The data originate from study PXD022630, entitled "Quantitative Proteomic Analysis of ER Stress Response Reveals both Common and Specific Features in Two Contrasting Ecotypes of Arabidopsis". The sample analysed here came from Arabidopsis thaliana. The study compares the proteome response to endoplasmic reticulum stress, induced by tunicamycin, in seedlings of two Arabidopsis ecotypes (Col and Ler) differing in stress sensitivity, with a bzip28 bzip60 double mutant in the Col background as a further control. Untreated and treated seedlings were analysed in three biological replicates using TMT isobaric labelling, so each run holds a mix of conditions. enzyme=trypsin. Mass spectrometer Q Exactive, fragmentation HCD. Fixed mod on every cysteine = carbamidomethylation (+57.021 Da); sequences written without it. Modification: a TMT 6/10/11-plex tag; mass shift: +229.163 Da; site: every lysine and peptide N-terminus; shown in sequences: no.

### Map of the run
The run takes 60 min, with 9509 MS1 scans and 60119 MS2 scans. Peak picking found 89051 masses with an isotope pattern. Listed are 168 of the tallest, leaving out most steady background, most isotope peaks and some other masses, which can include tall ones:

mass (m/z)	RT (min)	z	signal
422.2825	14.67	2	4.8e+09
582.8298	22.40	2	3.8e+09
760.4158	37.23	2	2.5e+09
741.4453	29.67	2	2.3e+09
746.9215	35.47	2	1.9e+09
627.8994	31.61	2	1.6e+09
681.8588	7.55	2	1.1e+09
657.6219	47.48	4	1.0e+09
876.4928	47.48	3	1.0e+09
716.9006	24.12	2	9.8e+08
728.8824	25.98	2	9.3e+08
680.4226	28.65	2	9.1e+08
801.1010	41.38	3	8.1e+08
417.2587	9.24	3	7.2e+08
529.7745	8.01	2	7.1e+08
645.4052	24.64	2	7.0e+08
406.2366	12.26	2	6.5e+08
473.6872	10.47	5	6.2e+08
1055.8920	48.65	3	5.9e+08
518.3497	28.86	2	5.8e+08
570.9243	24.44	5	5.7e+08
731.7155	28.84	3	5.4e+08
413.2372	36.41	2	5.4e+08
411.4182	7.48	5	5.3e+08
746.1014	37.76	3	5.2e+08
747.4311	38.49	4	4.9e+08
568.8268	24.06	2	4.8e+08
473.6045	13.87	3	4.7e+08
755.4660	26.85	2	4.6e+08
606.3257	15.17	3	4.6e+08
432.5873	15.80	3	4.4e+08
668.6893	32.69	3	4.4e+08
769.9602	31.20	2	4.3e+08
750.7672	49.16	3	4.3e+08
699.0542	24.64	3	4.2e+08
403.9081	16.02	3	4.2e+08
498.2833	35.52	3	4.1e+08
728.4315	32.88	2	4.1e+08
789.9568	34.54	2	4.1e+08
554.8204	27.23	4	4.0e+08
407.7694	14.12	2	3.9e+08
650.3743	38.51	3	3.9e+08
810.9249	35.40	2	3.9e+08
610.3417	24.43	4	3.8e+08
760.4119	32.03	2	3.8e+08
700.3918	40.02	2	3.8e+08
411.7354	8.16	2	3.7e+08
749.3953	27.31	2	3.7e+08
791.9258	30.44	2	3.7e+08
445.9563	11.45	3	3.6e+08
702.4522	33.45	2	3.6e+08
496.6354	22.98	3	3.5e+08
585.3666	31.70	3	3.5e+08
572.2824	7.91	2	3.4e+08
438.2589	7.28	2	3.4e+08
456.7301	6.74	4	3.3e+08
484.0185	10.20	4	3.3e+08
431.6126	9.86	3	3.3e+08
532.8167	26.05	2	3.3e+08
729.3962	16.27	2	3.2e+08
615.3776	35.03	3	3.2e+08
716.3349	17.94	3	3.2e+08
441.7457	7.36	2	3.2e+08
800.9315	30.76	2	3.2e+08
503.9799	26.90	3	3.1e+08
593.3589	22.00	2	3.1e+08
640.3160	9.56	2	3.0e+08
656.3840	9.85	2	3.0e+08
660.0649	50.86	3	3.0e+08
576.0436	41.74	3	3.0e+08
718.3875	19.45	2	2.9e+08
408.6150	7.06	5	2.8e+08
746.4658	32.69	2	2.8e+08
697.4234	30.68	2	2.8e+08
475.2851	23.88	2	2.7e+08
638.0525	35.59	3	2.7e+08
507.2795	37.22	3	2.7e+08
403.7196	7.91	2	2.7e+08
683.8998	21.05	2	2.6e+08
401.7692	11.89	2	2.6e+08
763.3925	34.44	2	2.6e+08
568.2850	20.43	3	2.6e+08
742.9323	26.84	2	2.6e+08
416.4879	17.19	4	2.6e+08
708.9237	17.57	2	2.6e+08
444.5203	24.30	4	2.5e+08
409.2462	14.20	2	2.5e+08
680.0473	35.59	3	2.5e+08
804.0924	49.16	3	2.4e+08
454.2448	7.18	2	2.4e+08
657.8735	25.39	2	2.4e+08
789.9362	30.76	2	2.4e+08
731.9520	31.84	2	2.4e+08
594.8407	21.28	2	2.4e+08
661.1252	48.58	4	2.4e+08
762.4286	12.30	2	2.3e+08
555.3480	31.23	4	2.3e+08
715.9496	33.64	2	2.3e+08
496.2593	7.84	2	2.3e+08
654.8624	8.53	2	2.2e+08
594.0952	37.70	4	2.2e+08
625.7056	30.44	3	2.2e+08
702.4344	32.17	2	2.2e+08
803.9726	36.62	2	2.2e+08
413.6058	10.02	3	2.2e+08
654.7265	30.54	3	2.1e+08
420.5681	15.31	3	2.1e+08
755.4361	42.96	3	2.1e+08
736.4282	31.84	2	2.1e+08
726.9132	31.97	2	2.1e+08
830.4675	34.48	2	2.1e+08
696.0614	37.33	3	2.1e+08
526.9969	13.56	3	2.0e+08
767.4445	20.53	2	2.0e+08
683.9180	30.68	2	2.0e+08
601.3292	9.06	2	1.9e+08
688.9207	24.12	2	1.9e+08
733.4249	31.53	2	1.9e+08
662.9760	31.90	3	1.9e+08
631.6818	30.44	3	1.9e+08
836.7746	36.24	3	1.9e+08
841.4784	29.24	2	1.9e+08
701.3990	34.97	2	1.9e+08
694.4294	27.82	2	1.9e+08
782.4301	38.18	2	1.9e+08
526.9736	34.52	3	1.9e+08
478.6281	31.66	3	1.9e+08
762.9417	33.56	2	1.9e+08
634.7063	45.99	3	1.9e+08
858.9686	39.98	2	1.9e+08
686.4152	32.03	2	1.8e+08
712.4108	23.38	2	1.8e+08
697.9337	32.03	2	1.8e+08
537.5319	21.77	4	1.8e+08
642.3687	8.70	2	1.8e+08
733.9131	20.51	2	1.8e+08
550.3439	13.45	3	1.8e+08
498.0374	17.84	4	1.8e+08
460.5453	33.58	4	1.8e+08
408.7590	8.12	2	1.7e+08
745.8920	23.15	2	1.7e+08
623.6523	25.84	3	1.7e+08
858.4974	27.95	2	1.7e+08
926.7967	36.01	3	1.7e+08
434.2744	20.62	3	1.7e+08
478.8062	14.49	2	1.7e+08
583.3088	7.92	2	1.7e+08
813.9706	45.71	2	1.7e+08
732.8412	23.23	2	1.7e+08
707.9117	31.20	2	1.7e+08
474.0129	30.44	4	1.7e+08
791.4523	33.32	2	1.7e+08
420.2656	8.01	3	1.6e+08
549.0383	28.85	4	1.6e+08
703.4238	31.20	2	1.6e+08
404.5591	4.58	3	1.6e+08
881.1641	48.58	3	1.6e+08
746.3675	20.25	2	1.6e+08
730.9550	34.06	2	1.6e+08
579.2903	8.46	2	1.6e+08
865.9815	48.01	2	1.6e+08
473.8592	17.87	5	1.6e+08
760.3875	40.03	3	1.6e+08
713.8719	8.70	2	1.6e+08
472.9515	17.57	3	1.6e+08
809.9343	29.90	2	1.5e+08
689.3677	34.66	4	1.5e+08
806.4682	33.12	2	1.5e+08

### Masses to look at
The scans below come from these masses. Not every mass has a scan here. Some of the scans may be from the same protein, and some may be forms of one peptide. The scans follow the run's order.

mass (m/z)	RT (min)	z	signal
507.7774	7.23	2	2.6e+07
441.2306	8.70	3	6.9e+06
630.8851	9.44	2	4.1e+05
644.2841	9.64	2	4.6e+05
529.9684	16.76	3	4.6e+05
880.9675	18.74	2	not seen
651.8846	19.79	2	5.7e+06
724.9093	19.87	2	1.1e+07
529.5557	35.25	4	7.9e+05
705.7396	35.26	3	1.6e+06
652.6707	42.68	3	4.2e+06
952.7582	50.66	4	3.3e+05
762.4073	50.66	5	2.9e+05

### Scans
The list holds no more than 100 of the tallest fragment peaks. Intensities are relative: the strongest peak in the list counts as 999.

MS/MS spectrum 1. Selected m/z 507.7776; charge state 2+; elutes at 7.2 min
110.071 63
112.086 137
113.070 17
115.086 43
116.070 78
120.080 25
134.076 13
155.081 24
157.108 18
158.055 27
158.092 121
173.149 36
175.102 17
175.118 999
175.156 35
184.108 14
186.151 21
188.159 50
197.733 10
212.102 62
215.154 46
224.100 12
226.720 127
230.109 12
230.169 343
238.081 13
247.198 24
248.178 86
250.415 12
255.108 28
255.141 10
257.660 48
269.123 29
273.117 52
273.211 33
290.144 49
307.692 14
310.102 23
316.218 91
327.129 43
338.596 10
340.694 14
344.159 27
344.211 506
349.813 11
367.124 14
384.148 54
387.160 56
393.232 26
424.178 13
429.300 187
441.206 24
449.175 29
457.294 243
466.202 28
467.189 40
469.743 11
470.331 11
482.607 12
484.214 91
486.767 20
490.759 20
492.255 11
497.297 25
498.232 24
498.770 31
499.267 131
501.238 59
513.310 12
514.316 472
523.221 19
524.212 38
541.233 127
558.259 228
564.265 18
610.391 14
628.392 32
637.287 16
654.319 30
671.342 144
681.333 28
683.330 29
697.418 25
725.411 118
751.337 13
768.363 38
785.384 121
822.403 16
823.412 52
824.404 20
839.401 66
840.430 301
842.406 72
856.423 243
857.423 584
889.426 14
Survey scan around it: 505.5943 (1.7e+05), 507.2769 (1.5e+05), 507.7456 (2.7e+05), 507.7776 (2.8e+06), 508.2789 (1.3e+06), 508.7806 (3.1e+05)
Marked peaks: 112.09: imm(R-NH3); 155.08: int(GP); 157.11: y_1-H2O; 158.09: y_1-NH3; 175.12: y_1; 184.11: int(PN-CO); 212.10: int(PN); 230.17: intact tag; 269.12: int(GPN); 273.12: y_2-NH3; 290.14: y_2; 316.22: a_1; 327.13: int(PND); 344.21: b_1; 384.15: int(GPND); 387.16: y_3-NH3; 429.30: a_2; 457.29: b_2; 484.21: y_4-NH3; 498.77: p-H2O^2; 499.27: p-NH3^2; 501.24: y_4; 514.32: b_3; 541.23: y_5-NH3; 558.26: y_5; 654.32: y_6-NH3; 671.34: y_6; 697.42: a_5; 725.41: b_5; 823.41: b_6-NH3; 824.40: b_6-NH3+i; 840.43: b_6
Sequence: NIGPNDR [near certain, 99%]

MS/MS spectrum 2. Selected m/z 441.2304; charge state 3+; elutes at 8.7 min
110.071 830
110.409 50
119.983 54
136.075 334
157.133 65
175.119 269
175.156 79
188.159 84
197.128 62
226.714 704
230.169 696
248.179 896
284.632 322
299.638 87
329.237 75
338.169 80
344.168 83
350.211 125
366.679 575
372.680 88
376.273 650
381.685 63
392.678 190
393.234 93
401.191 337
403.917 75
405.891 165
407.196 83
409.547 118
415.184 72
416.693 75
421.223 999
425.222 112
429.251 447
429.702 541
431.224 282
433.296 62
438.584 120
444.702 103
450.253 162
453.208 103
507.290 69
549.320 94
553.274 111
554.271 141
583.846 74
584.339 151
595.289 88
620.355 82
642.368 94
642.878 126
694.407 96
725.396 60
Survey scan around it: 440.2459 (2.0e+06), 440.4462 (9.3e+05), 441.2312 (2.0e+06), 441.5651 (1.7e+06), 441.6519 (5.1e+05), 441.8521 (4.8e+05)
Marked peaks: no ion series assigned
Sequence: unidentified

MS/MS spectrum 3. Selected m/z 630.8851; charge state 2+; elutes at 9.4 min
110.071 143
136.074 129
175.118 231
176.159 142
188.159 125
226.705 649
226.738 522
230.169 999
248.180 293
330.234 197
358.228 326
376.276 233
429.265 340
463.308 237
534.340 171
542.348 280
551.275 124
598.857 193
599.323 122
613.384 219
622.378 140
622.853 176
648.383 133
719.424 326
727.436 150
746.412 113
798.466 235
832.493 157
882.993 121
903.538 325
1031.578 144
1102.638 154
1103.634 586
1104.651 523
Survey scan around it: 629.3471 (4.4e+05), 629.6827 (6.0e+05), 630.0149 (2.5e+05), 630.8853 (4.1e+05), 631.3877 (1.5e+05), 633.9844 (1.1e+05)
Marked peaks: 230.17: intact tag; 330.23: a_1; 358.23: b_1; 376.28: y_1; 429.27: b_2; 463.31: y_2; 534.34: y_3; 542.35: b_3; 613.38: b_4; 622.38: p-NH3^2; 648.38: y_4; 719.42: y_5; 727.44: b_5; 798.47: b_6; 832.49: y_6; 903.54: y_7
Sequence: QALANASK [near certain, 99%]

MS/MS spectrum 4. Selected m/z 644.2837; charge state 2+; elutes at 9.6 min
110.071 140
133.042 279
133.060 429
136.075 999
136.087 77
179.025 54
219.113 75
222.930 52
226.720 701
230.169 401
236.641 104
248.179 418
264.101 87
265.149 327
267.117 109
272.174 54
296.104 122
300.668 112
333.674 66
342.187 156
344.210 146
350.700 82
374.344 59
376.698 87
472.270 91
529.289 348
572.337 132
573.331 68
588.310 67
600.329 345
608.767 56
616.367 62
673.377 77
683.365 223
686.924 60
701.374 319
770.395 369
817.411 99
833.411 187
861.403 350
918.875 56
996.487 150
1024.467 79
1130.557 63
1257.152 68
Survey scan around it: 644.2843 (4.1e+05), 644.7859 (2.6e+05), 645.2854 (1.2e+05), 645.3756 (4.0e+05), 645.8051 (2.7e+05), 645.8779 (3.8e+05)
Marked peaks: 133.04: imm(C(cam)); 133.06: y_1; 136.08: imm(Y); 230.17: intact tag; 264.10: y_2; 344.21: b_1; 472.27: b_2; 529.29: b_3; 572.34: a_4; 573.33: a_4+i; 600.33: b_4; 673.38: a_5; 683.37: b_5-H2O; 701.37: b_5; 833.41: a_6; 861.40: b_6; 1024.47: b_7
Sequence: NQGATCYMN [near certain, 99%]

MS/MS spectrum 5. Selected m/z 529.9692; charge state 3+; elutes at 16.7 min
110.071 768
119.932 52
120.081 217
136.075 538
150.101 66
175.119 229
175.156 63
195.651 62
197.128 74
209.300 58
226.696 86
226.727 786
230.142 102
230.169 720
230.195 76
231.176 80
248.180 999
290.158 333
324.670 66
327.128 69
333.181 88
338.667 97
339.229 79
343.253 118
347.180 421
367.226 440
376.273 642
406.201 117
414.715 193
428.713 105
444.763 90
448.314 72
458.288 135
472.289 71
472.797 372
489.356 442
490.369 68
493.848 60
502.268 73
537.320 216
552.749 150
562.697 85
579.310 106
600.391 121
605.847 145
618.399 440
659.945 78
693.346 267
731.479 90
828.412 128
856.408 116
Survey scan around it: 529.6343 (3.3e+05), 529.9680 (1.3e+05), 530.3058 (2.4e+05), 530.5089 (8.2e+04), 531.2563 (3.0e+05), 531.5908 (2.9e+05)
Marked peaks: no ion series assigned
Sequence: no confident match

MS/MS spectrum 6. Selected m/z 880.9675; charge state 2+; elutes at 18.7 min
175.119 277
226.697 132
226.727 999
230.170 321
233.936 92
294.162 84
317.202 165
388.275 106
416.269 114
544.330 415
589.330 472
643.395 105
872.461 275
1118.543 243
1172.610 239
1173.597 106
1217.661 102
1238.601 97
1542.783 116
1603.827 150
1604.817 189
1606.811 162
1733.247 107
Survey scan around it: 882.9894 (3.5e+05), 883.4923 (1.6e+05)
Marked peaks: 175.12: y_1; 230.17: intact tag; 317.20: b_1; 388.28: a_2; 416.27: b_2; 544.33: b_3; 589.33: y_5; 643.40: b_4; 872.46: p-NH3^2; 1118.54: y_10; 1172.61: b_9; 1173.60: b_9+i
Sequence: SVQVNNVSDLATER [very likely, 90%]

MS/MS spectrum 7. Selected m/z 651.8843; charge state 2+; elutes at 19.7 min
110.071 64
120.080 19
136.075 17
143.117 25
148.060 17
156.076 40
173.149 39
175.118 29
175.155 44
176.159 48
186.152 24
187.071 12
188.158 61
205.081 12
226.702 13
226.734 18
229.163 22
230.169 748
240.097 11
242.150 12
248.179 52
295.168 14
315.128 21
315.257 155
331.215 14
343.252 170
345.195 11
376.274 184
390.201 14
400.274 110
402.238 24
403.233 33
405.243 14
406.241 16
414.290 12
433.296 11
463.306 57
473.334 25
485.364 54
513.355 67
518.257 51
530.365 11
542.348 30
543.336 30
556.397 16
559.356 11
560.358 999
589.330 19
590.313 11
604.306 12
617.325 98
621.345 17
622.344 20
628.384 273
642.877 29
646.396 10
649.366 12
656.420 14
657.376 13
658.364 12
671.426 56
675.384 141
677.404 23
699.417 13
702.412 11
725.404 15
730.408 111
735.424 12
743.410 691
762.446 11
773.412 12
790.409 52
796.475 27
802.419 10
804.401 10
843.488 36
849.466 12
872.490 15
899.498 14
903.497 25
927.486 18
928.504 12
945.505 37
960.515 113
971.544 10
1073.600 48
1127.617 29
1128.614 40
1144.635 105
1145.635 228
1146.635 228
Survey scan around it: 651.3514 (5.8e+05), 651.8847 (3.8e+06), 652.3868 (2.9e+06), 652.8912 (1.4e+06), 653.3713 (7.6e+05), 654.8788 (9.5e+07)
Marked peaks: 230.17: intact tag; 315.26: a_1; 343.25: b_1; 376.27: y_1; 400.27: b_2; 463.31: y_2; 485.36: a_3; 513.36: b_3; 542.35: y_3-H2O; 543.34: y_3-NH3; 560.36: y_3; 628.38: b_4; 642.88: p-H2O^2; 657.38: y_4-H2O; 658.36: y_4-NH3; 675.38: y_4; 725.40: b_5-H2O; 743.41: b_5; 790.41: y_5; 899.50: a_7; 903.50: y_6; 927.49: b_7; 928.50: b_7+i; 960.52: y_7
Sequence: LGLDDPSK [near certain, 99%]

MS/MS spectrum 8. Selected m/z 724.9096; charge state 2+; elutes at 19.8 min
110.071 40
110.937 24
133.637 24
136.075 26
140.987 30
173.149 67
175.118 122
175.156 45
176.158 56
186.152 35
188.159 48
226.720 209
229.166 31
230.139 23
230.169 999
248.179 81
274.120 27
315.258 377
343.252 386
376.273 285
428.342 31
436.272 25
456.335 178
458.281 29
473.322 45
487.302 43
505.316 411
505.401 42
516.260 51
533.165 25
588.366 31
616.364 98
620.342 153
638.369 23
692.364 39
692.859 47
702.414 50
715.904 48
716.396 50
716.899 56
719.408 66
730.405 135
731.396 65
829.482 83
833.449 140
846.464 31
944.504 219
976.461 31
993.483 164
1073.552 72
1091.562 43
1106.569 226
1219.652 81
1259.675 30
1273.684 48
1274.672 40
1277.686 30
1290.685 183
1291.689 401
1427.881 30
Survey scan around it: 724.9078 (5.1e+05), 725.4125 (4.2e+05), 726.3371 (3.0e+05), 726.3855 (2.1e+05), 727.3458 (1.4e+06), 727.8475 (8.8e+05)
Marked peaks: 230.17: intact tag; 274.12: int(IC); 315.26: a_1; 343.25: b_1; 376.27: y_1; 428.34: a_2; 456.34: b_2; 487.30: y_2-H2O; 505.32: y_2; 588.37: a_3; 616.36: b_3; 620.34: y_3; 702.41: a_4; 715.90: p-H2O^2; 716.40: p-NH3^2; 716.90: p-NH3^2+i; 719.41: y_4; 730.41: b_4; 829.48: b_5; 833.45: y_5; 944.50: b_6; 976.46: y_6-NH3; 993.48: y_6; 1073.55: b_7; 1106.57: y_7
Sequence: IICNVDEK [near certain, 99%]

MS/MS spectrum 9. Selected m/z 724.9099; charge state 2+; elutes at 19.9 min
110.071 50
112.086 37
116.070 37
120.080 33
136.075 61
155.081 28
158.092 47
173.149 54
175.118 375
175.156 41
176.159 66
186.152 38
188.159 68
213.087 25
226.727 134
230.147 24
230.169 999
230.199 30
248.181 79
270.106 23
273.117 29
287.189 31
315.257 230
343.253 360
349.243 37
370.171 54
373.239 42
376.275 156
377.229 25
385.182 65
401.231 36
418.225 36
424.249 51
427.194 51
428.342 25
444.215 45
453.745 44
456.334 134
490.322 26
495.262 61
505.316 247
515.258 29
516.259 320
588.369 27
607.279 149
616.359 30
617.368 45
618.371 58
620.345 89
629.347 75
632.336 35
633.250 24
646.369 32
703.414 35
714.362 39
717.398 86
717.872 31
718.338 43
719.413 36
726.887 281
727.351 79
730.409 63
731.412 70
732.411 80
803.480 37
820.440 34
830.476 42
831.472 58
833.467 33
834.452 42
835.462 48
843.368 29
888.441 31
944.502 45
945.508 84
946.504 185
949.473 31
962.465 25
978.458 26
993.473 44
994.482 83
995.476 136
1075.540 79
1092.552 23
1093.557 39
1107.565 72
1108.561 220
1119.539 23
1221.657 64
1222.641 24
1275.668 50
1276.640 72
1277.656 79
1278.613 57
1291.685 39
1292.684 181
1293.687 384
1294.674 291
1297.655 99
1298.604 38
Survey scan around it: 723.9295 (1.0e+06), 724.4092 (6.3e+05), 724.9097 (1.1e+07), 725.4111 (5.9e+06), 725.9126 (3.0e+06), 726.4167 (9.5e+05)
The same precursor as scan 8 and at about the same time. Shared peaks include that scan's b_4, b_6, y_1, y_2, y_3, y_4, y_5 and y_6.
Marked peaks: 230.17: intact tag; 315.26: a_1; 343.25: b_1; 376.28: y_1; 428.34: a_2; 456.33: b_2; 505.32: y_2; 588.37: a_3; 616.36: b_3; 620.35: y_3; 719.41: y_4; 730.41: b_4; 833.47: y_5; 944.50: b_6; 993.47: y_6
Sequence: IICNVDEK [near certain, 99%]

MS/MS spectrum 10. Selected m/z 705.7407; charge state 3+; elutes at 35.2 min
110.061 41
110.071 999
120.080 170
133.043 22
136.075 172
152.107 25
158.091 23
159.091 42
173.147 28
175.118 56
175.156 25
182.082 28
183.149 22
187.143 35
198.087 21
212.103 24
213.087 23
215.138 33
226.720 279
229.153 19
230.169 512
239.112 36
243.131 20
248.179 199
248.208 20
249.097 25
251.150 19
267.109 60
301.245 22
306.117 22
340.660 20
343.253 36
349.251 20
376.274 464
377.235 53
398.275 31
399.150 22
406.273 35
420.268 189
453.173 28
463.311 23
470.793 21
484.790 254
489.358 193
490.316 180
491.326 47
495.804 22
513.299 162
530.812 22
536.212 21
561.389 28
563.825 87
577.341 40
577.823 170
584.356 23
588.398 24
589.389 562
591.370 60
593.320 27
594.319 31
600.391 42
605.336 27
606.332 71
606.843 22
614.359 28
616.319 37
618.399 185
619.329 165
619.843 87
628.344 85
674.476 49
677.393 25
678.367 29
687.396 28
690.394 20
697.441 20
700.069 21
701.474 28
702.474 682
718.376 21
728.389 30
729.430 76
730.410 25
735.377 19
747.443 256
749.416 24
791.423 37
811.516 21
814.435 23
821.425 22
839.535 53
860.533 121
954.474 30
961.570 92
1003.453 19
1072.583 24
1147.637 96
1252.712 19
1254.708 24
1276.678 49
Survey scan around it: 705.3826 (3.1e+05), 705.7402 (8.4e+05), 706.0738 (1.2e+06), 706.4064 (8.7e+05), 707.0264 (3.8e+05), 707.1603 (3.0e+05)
Marked peaks: 110.07: imm(H); 120.08: imm(F); 187.14: int(TL-CO); 215.14: int(TL); 230.17: intact tag; 239.11: int(HE-CO); 243.13: int(LE); 249.10: int(HE-H2O); 251.15: int(IH); 267.11: int(HE); 376.27: y_1; 377.24: b_1; 420.27: b_5^2; 453.17: int(HEGE); 484.79: b_6^2; 489.36: y_2; 490.32: b_2; 491.33: b_2+i; 513.30: b_7^2; 561.39: a_3; 577.82: b_8^2; 589.39: b_3; 600.39: y_3-H2O; 618.40: y_3; 628.34: b_9^2; 674.48: a_4; 700.07: p-NH3^3; 702.47: b_4; 729.43: y_4-H2O; 730.41: y_4-NH3; 747.44: y_4; 749.42: b_11^2; 839.54: b_5; 860.53: y_5; 961.57: y_6; 1147.64: y_8; 1276.68: y_9
Sequence: FLVIHEGETLEEIK [near certain, 99%]

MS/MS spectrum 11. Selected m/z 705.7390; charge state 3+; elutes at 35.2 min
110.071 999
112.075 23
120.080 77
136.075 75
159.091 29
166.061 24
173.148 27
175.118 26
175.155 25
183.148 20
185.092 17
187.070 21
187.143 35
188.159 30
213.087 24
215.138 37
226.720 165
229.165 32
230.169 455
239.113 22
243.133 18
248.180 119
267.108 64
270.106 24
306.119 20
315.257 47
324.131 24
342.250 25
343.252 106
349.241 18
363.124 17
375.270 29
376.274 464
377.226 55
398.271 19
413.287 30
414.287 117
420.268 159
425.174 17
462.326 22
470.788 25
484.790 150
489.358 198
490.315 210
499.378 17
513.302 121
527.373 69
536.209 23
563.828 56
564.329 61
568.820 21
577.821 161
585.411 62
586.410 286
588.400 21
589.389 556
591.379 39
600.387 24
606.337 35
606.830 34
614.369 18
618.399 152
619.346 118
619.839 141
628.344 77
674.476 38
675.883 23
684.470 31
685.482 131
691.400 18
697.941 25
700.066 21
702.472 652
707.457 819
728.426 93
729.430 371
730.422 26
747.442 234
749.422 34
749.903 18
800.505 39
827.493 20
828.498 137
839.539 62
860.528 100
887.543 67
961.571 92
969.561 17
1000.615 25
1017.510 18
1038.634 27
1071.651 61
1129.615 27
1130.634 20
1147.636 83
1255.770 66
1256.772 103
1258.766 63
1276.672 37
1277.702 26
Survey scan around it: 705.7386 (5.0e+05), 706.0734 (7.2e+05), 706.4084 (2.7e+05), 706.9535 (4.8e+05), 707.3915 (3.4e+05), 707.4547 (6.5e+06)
The same precursor as scan 10 and at about the same time. The peaks in common include scan 10's y_1, y_2, y_3, y_4, y_5, y_6, y_8 and y_9.
Marked peaks: 110.07: imm(H); 120.08: imm(F); 187.07: int(EG); 187.14: int(TL-CO); 215.14: int(TL); 230.17: intact tag; 239.11: int(HE-CO); 243.13: int(LE); 267.11: int(HE); 306.12: int(HEG-H2O); 324.13: int(HEG); 349.24: a_1; 376.27: y_1; 420.27: b_5^2; 462.33: a_2; 484.79: b_6^2; 489.36: y_2; 490.32: b_2; 513.30: b_7^2; 568.82: b_8-H2O^2; 577.82: b_8^2; 589.39: b_3; 600.39: y_3-H2O; 618.40: y_3; 619.35: b_9-H2O^2; 619.84: b_9-H2O^2+i; 628.34: b_9^2; 674.48: a_4; 675.88: b_10-H2O^2; 700.07: p-NH3^3; 702.47: b_4; 729.43: y_4-H2O; 730.42: y_4-H2O+i; 747.44: y_4; 860.53: y_5; 961.57: y_6; 1129.62: y_8-H2O; 1130.63: y_8-H2O+i; 1147.64: y_8; 1276.67: y_9
Sequence: FLVIHEGETLEEIK [near certain, 99%]

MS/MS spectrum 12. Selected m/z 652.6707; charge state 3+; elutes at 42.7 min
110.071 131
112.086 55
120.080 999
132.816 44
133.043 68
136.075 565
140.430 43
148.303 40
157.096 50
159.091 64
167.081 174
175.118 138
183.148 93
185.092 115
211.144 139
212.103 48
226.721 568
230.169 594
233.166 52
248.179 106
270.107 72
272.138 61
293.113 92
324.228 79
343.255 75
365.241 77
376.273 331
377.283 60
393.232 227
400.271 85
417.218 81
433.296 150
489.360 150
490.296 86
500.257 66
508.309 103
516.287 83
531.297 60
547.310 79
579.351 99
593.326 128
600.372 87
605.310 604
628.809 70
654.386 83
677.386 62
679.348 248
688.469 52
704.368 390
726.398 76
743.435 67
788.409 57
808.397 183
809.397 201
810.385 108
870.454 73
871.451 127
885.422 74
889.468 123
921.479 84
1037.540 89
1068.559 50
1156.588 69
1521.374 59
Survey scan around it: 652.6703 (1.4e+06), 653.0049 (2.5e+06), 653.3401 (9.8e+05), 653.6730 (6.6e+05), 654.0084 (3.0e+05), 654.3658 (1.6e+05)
Marked peaks: 112.09: imm(R-NH3); 120.08: imm(F); 136.08: imm(Y); 157.10: int(PS-CO); 167.08: int(PS-H2O); 175.12: y_1; 185.09: int(PS); 230.17: intact tag; 272.14: y_2-NH3; 293.11: int(EY); 365.24: a_1; 393.23: b_1; 417.22: y_3; 516.29: y_4; 605.31: b_3; 679.35: y_5; 704.37: b_4; 808.40: y_6; 870.45: b_6-H2O; 921.48: y_7; 1068.56: y_8
Sequence: YPDVPSFLEYVQNR [near certain, 99%]

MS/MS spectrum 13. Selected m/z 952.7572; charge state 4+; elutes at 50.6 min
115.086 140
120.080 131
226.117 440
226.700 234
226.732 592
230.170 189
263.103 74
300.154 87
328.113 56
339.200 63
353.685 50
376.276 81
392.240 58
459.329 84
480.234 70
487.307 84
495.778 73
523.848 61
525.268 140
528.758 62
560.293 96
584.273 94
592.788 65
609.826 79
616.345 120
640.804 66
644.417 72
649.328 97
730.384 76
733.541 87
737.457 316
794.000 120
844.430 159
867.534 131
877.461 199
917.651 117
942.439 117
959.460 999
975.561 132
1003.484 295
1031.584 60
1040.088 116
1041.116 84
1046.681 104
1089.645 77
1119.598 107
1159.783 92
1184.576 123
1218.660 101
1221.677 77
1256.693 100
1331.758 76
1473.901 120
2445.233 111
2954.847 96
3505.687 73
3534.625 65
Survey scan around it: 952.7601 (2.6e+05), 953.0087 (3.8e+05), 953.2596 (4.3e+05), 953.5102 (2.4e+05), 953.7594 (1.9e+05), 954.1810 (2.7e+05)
Marked peaks: 120.08: imm(F); 226.12: int(PQ); 230.17: intact tag; 263.10: int(DF); 300.15: int(LAD); 339.20: int(PQL); 376.28: y_1; 459.33: y_4^2; 487.31: b_3; 523.85: y_5^2; 525.27: int(PQLAD); 616.35: b_4; 644.42: y_7^2; 730.38: b_5; 733.54: y_2; 737.46: y_9^2; 794.00: y_10^2; 844.43: b_6; 867.53: y_11^2; 917.65: y_4; 942.44: b_7-NH3; 959.46: b_7; 975.56: y_13^2; 1031.58: y_14-NH3^2; 1040.09: y_14^2; 1046.68: y_5; 1089.65: y_15^2; 1159.78: y_6; 1184.58: b_9; 1473.90: y_9
Sequence: VASENNDPQLADFVESEFLGEQIEAIKK [near certain, 99%]

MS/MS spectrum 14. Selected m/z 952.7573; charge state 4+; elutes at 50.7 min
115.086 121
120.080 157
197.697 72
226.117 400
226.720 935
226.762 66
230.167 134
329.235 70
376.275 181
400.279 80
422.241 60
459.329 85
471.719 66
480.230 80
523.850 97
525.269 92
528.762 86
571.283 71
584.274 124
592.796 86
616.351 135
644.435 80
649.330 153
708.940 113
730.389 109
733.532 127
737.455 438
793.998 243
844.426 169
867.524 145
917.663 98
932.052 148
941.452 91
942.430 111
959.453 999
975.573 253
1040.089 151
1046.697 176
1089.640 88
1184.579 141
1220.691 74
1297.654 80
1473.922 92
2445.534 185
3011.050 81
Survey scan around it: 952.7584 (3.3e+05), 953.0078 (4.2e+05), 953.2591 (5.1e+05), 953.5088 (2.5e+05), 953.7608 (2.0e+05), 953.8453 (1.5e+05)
Same precursor as scan 13 and at about the same time. Shared peaks include that scan's y_5^2, y_9, y_9^2, y_10^2, y_11^2, y_13^2, y_14^2 and y_15^2.
Marked peaks: 120.08: imm(F); 226.12: int(PQ); 230.17: intact tag; 329.24: b_1; 376.28: y_1; 400.28: b_2; 459.33: y_4^2; 523.85: y_5^2; 525.27: int(PQLAD); 616.35: b_4; 644.44: y_7^2; 708.94: y_8^2; 730.39: b_5; 733.53: y_2; 737.46: y_9^2; 794.00: y_10^2; 844.43: b_6; 867.52: y_11^2; 917.66: y_4; 932.05: y_12^2; 941.45: b_7-H2O; 942.43: b_7-NH3; 959.45: b_7; 975.57: y_13^2; 1040.09: y_14^2; 1046.70: y_5; 1089.64: y_15^2; 1184.58: b_9; 1220.69: y_17^2; 1297.65: b_10; 1473.92: y_9
Sequence: VASENNDPQLADFVESEFLGEQIEAIKK [near certain, 99%]

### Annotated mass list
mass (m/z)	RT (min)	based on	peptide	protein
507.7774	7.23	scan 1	NIGPNDR	UBP13 (or a close relative)
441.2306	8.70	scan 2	unassigned	-
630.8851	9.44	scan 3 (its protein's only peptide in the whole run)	QALANASK	PAM16L1 (or a close relative) (rests on one peptide)
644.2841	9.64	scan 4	NQGATCYMN	UBP13 (or a close relative)
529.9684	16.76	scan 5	unassigned	-
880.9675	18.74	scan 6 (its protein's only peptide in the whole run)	SVQVNNVSDLATER	BPL4 (rests on one peptide)
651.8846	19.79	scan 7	LGLDDPSK	UBP13 (or a close relative)
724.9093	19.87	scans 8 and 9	IICNVDEK	UBP13 (or a close relative)
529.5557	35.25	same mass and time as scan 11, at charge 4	FLVIHEGETLEEIK	UBP13 (or a close relative)
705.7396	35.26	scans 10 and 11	FLVIHEGETLEEIK	UBP13 (or a close relative)
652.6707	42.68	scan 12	YPDVPSFLEYVQNR	UBP13
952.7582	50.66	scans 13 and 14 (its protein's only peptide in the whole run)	VASENNDPQLADFVESEFLGEQIEAIKK	FER1 (rests on one peptide)
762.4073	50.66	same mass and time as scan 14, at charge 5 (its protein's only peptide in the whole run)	VASENNDPQLADFVESEFLGEQIEAIKK	FER1 (rests on one peptide)

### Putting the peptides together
- Scans 1, 4, 7, 8, 9, 10, 11 and 12: 6 peptides of Ubiquitin C-terminal hydrolase 13 (UBP13, Q84WU2). These scans cover residues 202-210, 528-535, 787-800, 837-844, 988-994 and 1019-1032 of its 1115 residues. 5 of the peptides could also come from a close relative.